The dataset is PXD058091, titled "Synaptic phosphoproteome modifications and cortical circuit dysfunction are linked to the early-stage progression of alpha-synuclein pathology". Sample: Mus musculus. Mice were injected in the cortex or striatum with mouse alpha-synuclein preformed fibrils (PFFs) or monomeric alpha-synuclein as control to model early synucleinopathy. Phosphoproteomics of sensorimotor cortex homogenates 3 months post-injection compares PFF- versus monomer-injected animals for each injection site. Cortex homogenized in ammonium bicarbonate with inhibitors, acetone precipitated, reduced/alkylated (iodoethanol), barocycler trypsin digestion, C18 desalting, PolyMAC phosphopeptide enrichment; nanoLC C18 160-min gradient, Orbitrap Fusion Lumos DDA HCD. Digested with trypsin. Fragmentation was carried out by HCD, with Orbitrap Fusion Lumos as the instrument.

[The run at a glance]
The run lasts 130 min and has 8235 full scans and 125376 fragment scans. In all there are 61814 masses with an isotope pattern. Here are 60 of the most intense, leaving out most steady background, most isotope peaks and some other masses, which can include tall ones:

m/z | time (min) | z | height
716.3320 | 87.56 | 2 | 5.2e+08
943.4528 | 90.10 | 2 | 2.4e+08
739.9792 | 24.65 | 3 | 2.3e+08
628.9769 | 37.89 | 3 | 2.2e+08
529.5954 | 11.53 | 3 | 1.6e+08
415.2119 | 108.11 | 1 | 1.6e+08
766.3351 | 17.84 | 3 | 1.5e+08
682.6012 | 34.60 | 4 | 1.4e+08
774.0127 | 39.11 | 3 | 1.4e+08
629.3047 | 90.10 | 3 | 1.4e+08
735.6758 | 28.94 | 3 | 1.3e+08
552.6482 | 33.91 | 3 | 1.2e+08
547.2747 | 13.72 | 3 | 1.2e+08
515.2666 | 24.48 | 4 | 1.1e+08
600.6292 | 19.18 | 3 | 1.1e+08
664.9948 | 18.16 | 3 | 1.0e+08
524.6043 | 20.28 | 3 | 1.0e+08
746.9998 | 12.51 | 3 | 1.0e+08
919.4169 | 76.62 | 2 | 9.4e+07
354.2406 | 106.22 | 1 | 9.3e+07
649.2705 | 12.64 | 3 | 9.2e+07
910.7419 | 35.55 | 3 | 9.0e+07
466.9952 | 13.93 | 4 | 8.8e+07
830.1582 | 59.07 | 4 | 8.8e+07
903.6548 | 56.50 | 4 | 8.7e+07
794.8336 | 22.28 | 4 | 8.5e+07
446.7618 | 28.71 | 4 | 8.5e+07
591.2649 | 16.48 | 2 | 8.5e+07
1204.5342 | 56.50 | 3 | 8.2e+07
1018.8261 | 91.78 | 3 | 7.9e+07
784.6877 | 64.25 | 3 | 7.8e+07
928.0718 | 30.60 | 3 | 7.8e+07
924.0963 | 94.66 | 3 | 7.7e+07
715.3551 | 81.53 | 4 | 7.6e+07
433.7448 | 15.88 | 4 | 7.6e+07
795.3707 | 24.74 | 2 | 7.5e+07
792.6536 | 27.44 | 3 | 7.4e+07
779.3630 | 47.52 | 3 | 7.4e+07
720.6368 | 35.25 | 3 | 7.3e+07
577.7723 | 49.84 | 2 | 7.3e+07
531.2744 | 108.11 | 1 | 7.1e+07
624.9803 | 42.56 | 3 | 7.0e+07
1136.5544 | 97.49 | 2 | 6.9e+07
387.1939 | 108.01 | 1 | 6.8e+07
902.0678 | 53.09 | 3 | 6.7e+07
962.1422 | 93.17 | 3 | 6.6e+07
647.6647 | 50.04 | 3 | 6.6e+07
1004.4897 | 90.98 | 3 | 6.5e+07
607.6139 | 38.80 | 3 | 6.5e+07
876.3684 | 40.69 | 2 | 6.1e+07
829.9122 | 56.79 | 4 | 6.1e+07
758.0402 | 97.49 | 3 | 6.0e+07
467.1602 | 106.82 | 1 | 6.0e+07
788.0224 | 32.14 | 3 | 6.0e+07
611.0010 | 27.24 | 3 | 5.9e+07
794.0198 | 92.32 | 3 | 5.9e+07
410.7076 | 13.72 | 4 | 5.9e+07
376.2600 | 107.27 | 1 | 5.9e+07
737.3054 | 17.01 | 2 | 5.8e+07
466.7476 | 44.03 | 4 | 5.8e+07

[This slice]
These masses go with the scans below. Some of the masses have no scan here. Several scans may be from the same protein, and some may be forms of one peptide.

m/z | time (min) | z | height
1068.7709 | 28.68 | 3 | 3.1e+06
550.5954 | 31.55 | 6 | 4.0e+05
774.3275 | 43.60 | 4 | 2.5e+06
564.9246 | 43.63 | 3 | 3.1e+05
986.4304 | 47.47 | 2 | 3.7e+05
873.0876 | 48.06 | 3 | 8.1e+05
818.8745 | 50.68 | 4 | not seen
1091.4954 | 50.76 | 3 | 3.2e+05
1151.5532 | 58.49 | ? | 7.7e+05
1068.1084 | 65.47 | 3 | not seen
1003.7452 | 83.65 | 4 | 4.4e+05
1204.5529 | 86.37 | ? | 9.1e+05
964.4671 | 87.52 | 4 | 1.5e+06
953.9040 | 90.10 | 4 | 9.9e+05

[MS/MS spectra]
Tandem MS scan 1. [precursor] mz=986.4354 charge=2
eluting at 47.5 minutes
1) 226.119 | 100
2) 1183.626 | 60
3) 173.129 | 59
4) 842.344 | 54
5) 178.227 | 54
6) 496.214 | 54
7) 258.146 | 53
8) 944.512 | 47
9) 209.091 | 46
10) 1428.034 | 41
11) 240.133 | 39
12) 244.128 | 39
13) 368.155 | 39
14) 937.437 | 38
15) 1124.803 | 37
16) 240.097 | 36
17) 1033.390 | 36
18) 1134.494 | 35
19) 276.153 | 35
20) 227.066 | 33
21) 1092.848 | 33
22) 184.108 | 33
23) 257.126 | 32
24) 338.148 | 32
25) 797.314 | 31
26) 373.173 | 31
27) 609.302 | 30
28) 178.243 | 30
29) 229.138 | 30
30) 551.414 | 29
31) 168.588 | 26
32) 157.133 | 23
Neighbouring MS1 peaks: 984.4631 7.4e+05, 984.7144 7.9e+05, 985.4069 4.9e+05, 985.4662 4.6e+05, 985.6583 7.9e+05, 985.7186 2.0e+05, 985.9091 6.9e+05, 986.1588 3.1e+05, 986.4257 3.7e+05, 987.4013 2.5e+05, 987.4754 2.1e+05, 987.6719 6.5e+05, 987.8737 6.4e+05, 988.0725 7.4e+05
Best candidate: unassigned

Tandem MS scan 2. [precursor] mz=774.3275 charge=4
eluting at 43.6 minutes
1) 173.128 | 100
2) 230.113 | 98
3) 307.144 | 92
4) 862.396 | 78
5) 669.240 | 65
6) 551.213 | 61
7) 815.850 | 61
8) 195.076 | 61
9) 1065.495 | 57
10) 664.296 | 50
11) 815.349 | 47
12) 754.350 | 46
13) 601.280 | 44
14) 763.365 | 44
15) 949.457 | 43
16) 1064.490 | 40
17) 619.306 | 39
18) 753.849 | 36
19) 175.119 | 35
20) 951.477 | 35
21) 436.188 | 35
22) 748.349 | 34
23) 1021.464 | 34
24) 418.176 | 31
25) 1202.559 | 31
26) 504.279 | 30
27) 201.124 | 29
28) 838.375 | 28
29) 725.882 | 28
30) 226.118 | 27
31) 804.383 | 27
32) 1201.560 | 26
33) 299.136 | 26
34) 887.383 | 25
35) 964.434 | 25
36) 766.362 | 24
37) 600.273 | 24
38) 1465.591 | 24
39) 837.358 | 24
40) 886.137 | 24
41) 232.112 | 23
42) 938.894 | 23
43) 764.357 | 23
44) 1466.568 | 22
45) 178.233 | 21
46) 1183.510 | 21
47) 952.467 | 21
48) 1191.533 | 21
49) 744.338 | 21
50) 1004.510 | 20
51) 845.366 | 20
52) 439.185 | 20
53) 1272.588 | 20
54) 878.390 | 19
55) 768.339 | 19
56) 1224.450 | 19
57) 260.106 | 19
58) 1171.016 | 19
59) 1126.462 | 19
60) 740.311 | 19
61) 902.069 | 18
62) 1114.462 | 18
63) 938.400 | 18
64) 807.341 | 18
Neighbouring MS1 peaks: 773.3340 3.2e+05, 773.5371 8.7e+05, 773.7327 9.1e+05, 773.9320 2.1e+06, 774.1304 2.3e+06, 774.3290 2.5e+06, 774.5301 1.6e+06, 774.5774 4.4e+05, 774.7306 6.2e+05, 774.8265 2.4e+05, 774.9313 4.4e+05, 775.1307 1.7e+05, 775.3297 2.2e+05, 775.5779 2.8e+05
Best candidate: TSRGS[Phospho]EPDDAQLQPPEDDDVNEDTVER
Confidence: 45%
Could also be: TS[Phospho]RGSEPDDAQLQPPEDDDVNEDTVER (prob. 30%); T[Phospho]SRGSEPDDAQLQPPEDDDVNEDTVER (prob. 15%)
Positional isomers that this scan does not fully resolve.
Source protein: RELT-like protein 2 (Rell2, Q8BRJ3)
Identified fragments for the leading candidate: 862.396 y7, 815.850 y14 2+ isotope, 815.349 y14 2+, 619.306 y5, 175.119 y1, 748.349 y6, 504.279 y4, 600.273 b6-H3PO4, 1465.591 b13, 1191.533 y10, 845.366 y7-NH3, 1224.450 b11, 1126.462 b11-H3PO4

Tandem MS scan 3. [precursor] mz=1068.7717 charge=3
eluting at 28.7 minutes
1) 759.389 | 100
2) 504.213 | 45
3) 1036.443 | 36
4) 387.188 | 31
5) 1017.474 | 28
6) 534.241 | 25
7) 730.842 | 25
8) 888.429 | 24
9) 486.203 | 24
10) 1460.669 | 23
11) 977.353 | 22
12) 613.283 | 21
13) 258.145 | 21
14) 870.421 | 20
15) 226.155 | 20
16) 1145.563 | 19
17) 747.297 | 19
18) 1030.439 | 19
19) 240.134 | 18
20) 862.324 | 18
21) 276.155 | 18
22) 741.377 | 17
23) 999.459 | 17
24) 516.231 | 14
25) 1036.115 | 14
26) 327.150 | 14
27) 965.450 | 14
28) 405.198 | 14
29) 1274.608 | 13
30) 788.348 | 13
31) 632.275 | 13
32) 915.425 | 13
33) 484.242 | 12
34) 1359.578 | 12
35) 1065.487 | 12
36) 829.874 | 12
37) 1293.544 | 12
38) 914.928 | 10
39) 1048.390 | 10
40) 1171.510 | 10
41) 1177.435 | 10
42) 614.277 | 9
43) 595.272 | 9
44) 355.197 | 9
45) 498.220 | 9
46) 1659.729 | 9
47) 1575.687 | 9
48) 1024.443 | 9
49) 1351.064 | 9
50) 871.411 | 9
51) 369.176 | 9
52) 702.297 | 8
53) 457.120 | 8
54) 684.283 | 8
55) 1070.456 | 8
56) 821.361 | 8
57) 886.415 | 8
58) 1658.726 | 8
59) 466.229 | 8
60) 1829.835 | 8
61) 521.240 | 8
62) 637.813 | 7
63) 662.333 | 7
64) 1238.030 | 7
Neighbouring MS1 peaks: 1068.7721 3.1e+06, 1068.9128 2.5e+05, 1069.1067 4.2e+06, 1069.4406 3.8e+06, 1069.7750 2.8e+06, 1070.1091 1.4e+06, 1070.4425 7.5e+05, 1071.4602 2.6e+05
Best candidate: LGEESKEPLSDEDEEDN[Deamidated]DDVEPIS[Phospho]EFR with an M+1 precursor
Confidence: 30%
Could also be: LGEESKEPLSDEDEEDNDDVEPIS[Phospho]EFR with an M+2 precursor (prob. 10%)
The 1 Da shift has two readings: isotope or deamidation.
Source protein: Methylosome subunit pICln (Clns1a, Q923F1), if the peptide is right
Identified fragments for the leading candidate: 387.188 b7 2+, 870.421 b8, 516.231 b5, 1293.544 b23 2+, 1171.510 y9, 498.220 b5-H2O

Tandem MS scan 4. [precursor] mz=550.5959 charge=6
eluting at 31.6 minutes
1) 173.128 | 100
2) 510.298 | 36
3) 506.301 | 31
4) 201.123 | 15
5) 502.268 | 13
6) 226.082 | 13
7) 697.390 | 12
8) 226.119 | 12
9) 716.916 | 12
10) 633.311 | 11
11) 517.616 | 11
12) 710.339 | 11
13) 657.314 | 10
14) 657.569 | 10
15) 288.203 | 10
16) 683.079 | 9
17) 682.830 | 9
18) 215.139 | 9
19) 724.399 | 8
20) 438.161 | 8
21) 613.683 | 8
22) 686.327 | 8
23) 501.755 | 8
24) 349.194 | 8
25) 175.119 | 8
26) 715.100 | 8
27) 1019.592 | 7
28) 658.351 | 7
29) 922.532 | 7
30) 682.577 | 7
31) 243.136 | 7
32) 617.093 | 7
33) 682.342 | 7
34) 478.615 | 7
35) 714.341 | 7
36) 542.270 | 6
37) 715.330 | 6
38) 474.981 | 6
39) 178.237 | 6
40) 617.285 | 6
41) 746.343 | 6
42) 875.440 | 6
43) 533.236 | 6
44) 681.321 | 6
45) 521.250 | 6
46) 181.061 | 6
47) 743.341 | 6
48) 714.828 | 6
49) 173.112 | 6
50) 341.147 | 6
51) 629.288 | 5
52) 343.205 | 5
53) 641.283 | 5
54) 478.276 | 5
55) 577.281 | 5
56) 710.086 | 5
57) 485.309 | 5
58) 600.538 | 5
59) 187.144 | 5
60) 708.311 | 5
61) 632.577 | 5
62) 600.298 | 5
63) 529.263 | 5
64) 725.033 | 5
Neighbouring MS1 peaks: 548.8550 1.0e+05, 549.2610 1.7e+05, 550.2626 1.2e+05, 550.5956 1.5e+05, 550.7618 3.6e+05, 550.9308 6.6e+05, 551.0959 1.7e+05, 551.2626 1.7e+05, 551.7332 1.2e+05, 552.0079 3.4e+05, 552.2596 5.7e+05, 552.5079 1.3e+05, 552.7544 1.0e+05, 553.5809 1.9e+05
Best candidate: SLENETLNKEEDC[Carbamidomethyl]HS[Phospho]PTSKPPKPDQPLK
Confidence: 60%
Could also be: SLENET[Phospho]LNKEEDC[Carbamidomethyl]HSPTSKPPKPDQPLK (prob. 25%)
Positional isomers that this scan does not fully resolve.
Source protein: Eukaryotic translation initiation factor 4B (Eif4b, Q8BGD9)
Identified fragments for the leading candidate: 173.128 a2, 510.298 y9 2+, 201.123 b2, 697.390 y6, 716.916 y13 2+, 349.194 y6 2+, 1019.592 y9, 922.532 y8, 478.615 y13 3+ isotope, 714.341 y18 3+, 341.147 internal PDQ, 478.276 y13 3+, 485.309 y4

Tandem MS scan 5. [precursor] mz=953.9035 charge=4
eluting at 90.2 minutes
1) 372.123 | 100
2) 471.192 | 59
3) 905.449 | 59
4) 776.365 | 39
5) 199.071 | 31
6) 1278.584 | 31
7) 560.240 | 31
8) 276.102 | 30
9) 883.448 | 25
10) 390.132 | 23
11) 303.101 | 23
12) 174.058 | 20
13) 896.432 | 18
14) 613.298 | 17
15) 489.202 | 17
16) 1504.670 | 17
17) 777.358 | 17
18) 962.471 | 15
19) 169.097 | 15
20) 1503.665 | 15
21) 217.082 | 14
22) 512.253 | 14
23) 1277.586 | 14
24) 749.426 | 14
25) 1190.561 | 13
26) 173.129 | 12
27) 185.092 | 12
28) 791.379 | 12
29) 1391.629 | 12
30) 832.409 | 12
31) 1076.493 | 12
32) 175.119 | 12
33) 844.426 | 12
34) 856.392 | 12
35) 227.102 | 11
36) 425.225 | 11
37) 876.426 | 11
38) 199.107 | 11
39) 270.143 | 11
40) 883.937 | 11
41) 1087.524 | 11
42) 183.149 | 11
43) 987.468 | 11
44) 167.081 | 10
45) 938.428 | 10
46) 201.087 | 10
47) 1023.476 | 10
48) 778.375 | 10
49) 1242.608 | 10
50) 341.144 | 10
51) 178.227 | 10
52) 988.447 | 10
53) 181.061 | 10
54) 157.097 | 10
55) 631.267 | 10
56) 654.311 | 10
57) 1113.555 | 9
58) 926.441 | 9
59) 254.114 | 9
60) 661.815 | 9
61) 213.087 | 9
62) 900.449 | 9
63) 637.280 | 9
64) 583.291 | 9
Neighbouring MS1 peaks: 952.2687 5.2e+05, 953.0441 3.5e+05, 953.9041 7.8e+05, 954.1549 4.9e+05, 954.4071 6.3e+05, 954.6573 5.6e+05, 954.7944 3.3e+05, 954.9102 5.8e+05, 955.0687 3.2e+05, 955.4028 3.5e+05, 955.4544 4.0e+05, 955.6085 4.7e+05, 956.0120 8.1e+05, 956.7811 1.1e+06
Best candidate: [Acetyl]-MESVAAESS[Phospho]PALENEHFQETPESNNSVYTSFMK
Confidence: 55%
Could also be: [Acetyl]-MESVAAESSPALENEHFQET[Phospho]PESNNSVYTSFMK (prob. 20%); [Acetyl]-MESVAAES[Phospho]SPALENEHFQETPESNNSVYTSFMK (prob. 15%)
Positional isomers that this scan does not fully resolve.
Source protein: 5'-AMP-activated protein kinase subunit gamma-1 (Prkag1, O54950)
Identified fragments for the leading candidate: 372.123 b3-H2O, 471.192 b4-H2O, 776.365 y6, 199.071 internal ES-H2O, 560.240 b5, 390.132 b3, 303.101 b2, 174.058 b1, 613.298 y5, 489.202 b4, 1504.670 y13 isotope, 962.471 y8, 169.097 internal PA, 1503.665 y13, 217.082 internal ES, 512.253 y4, 1277.586 y11, 1190.561 y10, 1391.629 y24-NH3 2+, 1076.493 y9, 227.102 internal PE, 425.225 y3, 199.107 internal TP, 201.087 internal AE, 631.267 b6, 654.311 internal PALENE

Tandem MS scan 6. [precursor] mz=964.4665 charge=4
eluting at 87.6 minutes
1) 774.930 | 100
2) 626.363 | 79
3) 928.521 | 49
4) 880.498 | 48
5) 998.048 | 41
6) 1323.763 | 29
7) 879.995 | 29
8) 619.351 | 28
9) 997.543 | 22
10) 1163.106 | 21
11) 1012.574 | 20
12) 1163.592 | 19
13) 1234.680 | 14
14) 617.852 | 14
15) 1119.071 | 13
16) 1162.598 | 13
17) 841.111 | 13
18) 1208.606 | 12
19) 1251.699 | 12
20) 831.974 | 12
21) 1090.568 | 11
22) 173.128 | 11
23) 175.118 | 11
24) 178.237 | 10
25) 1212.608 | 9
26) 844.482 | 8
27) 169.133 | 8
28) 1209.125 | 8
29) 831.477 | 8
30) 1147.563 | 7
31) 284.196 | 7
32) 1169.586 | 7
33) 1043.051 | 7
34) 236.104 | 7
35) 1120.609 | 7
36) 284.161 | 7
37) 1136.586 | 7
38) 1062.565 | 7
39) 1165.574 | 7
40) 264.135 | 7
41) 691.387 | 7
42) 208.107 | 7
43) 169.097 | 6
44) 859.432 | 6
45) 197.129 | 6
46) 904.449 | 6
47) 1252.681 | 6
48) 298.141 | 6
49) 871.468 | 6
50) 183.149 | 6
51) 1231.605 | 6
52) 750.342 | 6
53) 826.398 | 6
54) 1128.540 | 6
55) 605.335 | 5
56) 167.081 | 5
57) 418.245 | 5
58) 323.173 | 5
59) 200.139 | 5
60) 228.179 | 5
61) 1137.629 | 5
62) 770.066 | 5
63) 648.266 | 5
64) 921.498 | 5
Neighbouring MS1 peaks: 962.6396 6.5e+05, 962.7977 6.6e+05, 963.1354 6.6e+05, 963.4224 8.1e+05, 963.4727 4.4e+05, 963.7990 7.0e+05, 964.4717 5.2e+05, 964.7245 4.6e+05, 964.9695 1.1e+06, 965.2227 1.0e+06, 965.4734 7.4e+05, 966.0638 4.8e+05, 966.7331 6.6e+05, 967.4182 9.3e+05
Best candidate: GLLSQNGSFGPSPVSGGEC[Carbamidomethyl]S[Phospho]PPLPAEPPGRPLSATLSR with an M+1 precursor
Confidence: 50%
Could also be: GLLSQN[Deamidated]GSFGPS[Phospho]PVSGGEC[Carbamidomethyl]SPPLPAEPPGRPLSATLSR (prob. 25%); GLLSQNGSFGPS[Phospho]PVSGGEC[Carbamidomethyl]SPPLPAEPPGRPLSATLSR with an M+1 precursor (prob. 10%)
Source protein: Transport and Golgi organization protein 1 homolog (Mia3, Q8BI84)
Identified fragments for the leading candidate: 774.930 y15 2+, 626.363 y12 2+, 928.521 y18 2+, 880.498 y17 2+ isotope, 879.995 y17 2+, 619.351 y18 3+, 1234.680 y12-NH3, 617.852 y12-NH3 2+, 1251.699 y12, 831.974 y16 2+ isotope, 175.118 y1, 844.482 y8, 169.133 internal PV-CO, 831.477 y16 2+, 1147.563 y21-H2O 2+, 284.196 b3, 1043.051 y20-H3PO4 2+, 284.161 internal SPV, 169.097 internal PA, 197.129 internal PV, 904.449 b9, 298.141 internal PAE, 871.468 y17-NH3 2+, 1128.540 b12-NH3, 1137.629 y11-NH3

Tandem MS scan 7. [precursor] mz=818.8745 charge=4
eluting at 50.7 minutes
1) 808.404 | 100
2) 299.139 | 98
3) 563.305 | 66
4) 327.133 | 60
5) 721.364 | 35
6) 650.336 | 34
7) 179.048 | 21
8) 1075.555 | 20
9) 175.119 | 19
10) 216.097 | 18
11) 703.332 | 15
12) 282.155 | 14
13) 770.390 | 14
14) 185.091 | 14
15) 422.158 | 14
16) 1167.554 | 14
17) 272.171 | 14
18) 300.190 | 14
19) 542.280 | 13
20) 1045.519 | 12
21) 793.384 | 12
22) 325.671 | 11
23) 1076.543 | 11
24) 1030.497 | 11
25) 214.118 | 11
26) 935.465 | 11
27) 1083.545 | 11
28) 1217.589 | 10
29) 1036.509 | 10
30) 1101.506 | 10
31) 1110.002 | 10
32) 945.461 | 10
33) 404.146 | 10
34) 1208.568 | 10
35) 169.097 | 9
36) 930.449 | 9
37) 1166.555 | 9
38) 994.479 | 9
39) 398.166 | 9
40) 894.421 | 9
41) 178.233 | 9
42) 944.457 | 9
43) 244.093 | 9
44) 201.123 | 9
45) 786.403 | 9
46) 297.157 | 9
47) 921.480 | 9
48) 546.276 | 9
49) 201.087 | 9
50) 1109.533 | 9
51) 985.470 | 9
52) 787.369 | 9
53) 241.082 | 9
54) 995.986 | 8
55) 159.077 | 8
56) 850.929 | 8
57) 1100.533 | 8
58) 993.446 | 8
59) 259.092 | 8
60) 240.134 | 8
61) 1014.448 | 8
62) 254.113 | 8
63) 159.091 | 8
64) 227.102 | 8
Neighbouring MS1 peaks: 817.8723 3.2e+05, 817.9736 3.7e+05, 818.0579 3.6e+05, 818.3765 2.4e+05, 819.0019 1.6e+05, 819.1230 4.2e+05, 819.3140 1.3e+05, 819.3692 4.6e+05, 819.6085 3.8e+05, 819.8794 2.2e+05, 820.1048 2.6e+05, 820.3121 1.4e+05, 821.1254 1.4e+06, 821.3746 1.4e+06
Best candidate: YYVNTTTNETTWERPSSS[Phospho]PGISASPGPHR
Confidence: 55%
Could also be: YYVNTTTNETTWERPSS[Phospho]SPGISASPGPHR (prob. 15%); YYVNTTTNETTWERPS[Phospho]SSPGISASPGPHR (prob. 15%)
Positional isomers that this scan does not fully resolve.
Source protein: Growth arrest-specific protein 7 (Gas7, F6QB26)
Identified fragments for the leading candidate: 808.404 y8, 299.139 a2, 563.305 y5, 327.133 b2, 721.364 y7, 650.336 y6, 1075.555 y11, 175.119 y1, 216.097 internal NT, 282.155 y5 2+, 185.091 internal PS, 325.671 y6 2+, 214.118 internal VN, 1166.555 y22-H3PO4 2+, 994.479 y19-H3PO4 2+, 244.093 internal NE, 201.123 internal IS, 786.403 y16-H3PO4 2+, 921.480 y9, 546.276 y5-NH3, 1109.533 y21-H3PO4 2+, 159.077 internal SA, 850.929 y17-H3PO4 2+, 159.091 imm(W)

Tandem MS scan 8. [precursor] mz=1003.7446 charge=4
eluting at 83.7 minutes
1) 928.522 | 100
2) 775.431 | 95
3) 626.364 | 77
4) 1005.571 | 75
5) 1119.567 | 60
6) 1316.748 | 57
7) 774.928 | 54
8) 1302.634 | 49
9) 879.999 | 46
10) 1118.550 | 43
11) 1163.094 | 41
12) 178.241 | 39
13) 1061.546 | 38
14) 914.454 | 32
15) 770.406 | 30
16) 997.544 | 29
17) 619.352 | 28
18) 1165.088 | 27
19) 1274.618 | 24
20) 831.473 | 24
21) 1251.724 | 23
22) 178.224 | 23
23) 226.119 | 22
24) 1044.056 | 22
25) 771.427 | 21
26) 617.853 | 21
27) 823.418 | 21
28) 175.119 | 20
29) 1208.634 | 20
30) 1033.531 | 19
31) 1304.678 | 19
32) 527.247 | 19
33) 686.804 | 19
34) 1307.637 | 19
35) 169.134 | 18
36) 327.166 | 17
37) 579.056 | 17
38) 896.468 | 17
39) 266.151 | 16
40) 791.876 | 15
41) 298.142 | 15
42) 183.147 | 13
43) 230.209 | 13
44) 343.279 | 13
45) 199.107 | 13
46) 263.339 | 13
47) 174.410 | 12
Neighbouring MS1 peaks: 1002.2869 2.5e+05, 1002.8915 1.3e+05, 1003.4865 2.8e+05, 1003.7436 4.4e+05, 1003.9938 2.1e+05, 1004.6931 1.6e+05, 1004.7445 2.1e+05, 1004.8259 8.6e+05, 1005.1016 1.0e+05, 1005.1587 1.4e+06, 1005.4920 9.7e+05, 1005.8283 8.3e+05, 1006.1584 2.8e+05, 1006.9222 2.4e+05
Best candidate: RGLLSQN[Deamidated]GSFGPSPVSGGEC[Carbamidomethyl]S[Phospho]PPLPAEPPGRPLSATLSR with an M+1 precursor
Confidence: 85%
Source protein: Transport and Golgi organization protein 1 homolog (Mia3, Q8BI84)
Identified fragments: 928.522 y18 2+, 775.431 y15 2+ isotope, 626.364 y12 2+, 774.928 y15 2+, 1302.634 b13, 879.999 y17 2+, 1118.550 b11, 1061.546 b10, 914.454 b9, 770.406 b7, 619.352 y18 3+, 831.473 y16 2+, 1251.724 y12, 617.853 y12-NH3 2+, 175.119 y1, 527.247 internal PVSGGE, 896.468 b9-H2O, 298.142 internal PAE

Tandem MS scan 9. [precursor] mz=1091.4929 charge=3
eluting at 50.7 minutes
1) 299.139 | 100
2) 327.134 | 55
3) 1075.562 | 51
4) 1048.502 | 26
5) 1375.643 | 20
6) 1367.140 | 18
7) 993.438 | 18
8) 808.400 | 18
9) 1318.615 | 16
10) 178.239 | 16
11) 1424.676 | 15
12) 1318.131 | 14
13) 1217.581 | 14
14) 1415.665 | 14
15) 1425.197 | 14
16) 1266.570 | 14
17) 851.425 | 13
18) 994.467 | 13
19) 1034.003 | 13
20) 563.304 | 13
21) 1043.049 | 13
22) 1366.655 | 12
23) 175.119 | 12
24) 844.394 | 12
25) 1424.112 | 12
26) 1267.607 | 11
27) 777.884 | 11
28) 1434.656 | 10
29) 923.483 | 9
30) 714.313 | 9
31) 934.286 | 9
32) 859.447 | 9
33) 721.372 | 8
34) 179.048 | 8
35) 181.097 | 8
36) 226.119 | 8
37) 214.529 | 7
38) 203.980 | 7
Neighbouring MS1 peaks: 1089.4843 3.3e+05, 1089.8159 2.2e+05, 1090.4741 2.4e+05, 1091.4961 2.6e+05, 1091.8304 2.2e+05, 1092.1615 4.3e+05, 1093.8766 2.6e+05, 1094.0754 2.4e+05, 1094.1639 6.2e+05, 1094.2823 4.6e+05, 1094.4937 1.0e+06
Best candidate: YYVNTTTNETTWERPSSS[Phospho]PGISASPGPHR
Confidence: 55%
Could also be: YYVNTTTNETTWERPS[Phospho]SSPGISASPGPHR (prob. 10%); YYVNTT[Phospho]TNETTWERPSSSPGISASPGPHR (prob. 5%); YYVNTTTNETTWERPSS[Phospho]SPGISASPGPHR (prob. 5%)
Positional isomers that this scan does not fully resolve.
Source protein: Growth arrest-specific protein 7 (Gas7, F6QB26), if the peptide is right
Identified fragments for the leading candidate: 299.139 a2, 327.134 b2, 1075.562 y11, 808.400 y8, 1424.676 y27-H3PO4 2+, 1318.131 y25-H3PO4 2+, 563.304 y5, 175.119 y1, 1267.607 y24-H3PO4 2+, 721.372 y7

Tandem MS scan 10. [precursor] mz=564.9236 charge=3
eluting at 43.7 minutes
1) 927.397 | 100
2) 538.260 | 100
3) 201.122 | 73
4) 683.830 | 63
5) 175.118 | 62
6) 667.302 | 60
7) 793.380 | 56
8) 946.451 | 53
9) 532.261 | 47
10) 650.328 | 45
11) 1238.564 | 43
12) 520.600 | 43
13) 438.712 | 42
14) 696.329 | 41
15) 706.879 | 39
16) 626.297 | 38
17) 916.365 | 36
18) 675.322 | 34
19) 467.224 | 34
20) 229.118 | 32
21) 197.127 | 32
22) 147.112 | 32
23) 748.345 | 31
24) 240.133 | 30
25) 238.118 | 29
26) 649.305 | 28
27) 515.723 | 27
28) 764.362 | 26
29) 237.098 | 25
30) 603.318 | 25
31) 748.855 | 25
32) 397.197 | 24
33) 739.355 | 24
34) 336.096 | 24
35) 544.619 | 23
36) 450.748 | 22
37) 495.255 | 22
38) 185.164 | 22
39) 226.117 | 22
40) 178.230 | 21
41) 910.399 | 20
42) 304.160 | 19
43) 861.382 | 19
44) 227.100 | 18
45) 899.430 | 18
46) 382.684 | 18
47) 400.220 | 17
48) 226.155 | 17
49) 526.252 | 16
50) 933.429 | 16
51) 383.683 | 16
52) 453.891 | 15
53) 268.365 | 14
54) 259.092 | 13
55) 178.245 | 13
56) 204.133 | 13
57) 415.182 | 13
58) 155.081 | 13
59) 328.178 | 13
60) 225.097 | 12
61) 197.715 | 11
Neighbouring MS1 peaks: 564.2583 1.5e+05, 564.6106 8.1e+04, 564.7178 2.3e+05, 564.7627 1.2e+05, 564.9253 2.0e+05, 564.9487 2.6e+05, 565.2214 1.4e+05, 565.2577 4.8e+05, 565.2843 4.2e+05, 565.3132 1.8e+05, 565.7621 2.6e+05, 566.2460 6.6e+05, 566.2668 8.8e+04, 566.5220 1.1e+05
Best candidate: VEKYEIS[Phospho]PEAYER
Confidence: 99%
Source protein: Tubulin-folding cofactor B (Tbcb, Q9D1E6)
Identified fragments: 538.260 y4, 201.122 a2, 683.830 y11-H3PO4 2+, 175.118 y1, 667.302 y5, 946.451 y8-H3PO4, 532.261 prec-H3PO4 3+, 1238.564 y10-H3PO4, 467.224 y3, 229.118 b2, 764.362 y6, 304.160 y2, 382.684 y6 2+

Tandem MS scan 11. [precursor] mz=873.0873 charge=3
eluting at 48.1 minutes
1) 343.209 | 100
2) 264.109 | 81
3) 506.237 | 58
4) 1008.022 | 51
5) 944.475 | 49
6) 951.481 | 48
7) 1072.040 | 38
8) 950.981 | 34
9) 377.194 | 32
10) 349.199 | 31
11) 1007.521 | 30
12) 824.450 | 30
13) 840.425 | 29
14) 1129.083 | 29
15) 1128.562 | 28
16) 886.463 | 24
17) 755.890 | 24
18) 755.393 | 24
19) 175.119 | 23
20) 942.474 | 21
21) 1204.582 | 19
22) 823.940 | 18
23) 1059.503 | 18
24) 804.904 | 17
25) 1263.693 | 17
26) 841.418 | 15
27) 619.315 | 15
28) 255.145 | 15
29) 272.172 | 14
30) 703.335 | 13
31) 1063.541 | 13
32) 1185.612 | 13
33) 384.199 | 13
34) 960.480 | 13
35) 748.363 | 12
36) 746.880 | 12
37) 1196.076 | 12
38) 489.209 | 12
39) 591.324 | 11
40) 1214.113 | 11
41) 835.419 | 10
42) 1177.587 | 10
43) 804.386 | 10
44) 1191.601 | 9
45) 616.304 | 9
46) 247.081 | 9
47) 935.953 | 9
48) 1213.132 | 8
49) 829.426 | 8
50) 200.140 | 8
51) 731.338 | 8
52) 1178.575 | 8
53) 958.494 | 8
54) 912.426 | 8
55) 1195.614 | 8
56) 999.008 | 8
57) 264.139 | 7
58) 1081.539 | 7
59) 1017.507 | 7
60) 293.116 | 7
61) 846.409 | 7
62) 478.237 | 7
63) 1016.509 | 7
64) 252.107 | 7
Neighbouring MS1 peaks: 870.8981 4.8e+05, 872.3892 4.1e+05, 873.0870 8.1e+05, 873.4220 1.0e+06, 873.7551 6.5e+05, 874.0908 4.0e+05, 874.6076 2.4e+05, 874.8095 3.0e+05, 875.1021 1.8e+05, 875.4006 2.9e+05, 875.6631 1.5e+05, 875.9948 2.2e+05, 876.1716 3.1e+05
Best candidate: none found

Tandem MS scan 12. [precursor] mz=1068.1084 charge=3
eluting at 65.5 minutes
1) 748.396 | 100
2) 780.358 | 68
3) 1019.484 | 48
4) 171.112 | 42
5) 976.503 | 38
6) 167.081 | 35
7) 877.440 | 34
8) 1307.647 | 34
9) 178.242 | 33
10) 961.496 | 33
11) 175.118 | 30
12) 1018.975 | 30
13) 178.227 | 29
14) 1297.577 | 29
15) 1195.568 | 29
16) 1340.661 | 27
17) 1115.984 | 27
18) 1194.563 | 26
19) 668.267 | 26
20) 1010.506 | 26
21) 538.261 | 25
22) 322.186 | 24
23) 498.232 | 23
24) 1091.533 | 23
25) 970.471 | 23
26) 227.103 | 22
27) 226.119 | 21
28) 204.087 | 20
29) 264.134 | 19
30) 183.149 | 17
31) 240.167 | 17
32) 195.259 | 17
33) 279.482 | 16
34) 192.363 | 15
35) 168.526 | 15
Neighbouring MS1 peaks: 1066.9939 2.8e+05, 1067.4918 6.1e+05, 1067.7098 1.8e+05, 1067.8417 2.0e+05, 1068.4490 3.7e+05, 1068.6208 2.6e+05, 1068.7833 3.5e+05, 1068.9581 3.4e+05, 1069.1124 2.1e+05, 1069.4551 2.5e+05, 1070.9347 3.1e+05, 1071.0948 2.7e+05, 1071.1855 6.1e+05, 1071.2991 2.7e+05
Best candidate: LGEES[Phospho]KEPLSDEDEEDNDDVEPISEFR
Confidence: 65%
Could also be: LGEESKEPLS[Phospho]DEDEEDNDDVEPISEFR (prob. 25%)
Positional isomers that this scan does not fully resolve.
Source protein: Methylosome subunit pICln (Clns1a, Q923F1)
Identified fragments for the leading candidate: 748.396 y6, 171.112 b2, 976.503 y8, 877.440 y7, 175.118 y1, 538.261 y4, 322.186 y2, 1091.533 y9, 226.119 y3 2+

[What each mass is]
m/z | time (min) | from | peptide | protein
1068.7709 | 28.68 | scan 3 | LGEESKEPLSDEDEEDN[Deamidated]DDVEPIS[Phospho]EFR with an M+1 precursor (only a guess) | Clns1a, if the peptide is right
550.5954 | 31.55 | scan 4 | SLENETLNKEEDC[Carbamidomethyl]HS[Phospho]PTSKPPKPDQPLK (site uncertain) | Eif4b
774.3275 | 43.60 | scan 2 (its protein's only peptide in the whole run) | TSRGS[Phospho]EPDDAQLQPPEDDDVNEDTVER (site uncertain) | Rell2 (rests on one peptide)
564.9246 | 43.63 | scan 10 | VEKYEIS[Phospho]PEAYER | Tbcb
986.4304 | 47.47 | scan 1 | not assigned | -
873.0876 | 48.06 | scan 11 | not assigned | -
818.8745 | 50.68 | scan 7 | YYVNTTTNETTWERPSSS[Phospho]PGISASPGPHR (site uncertain) | Gas7
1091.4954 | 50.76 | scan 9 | YYVNTTTNETTWERPSSS[Phospho]PGISASPGPHR (uncertain) | Gas7, if the peptide is right
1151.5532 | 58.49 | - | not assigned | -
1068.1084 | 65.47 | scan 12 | LGEES[Phospho]KEPLSDEDEEDNDDVEPISEFR (site uncertain) | Clns1a
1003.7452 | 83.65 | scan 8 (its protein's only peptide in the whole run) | RGLLSQN[Deamidated]GSFGPSPVSGGEC[Carbamidomethyl]S[Phospho]PPLPAEPPGRPLSATLSR with an M+1 precursor | Mia3 (rests on one peptide)
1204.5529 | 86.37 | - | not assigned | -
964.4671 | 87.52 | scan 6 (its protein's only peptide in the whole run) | GLLSQNGSFGPSPVSGGEC[Carbamidomethyl]S[Phospho]PPLPAEPPGRPLSATLSR with an M+1 precursor (modification uncertain) | Mia3 (rests on one peptide)
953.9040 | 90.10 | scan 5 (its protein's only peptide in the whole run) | [Acetyl]-MESVAAESS[Phospho]PALENEHFQETPESNNSVYTSFMK (site uncertain) | Prkag1 (rests on one peptide)

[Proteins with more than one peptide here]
- Scans 6 and 8: 2 peptides of Transport and Golgi organization protein 1 homolog (Mia3, Q8BI84). These scans cover residues 1685-1723 of its 1930 residues.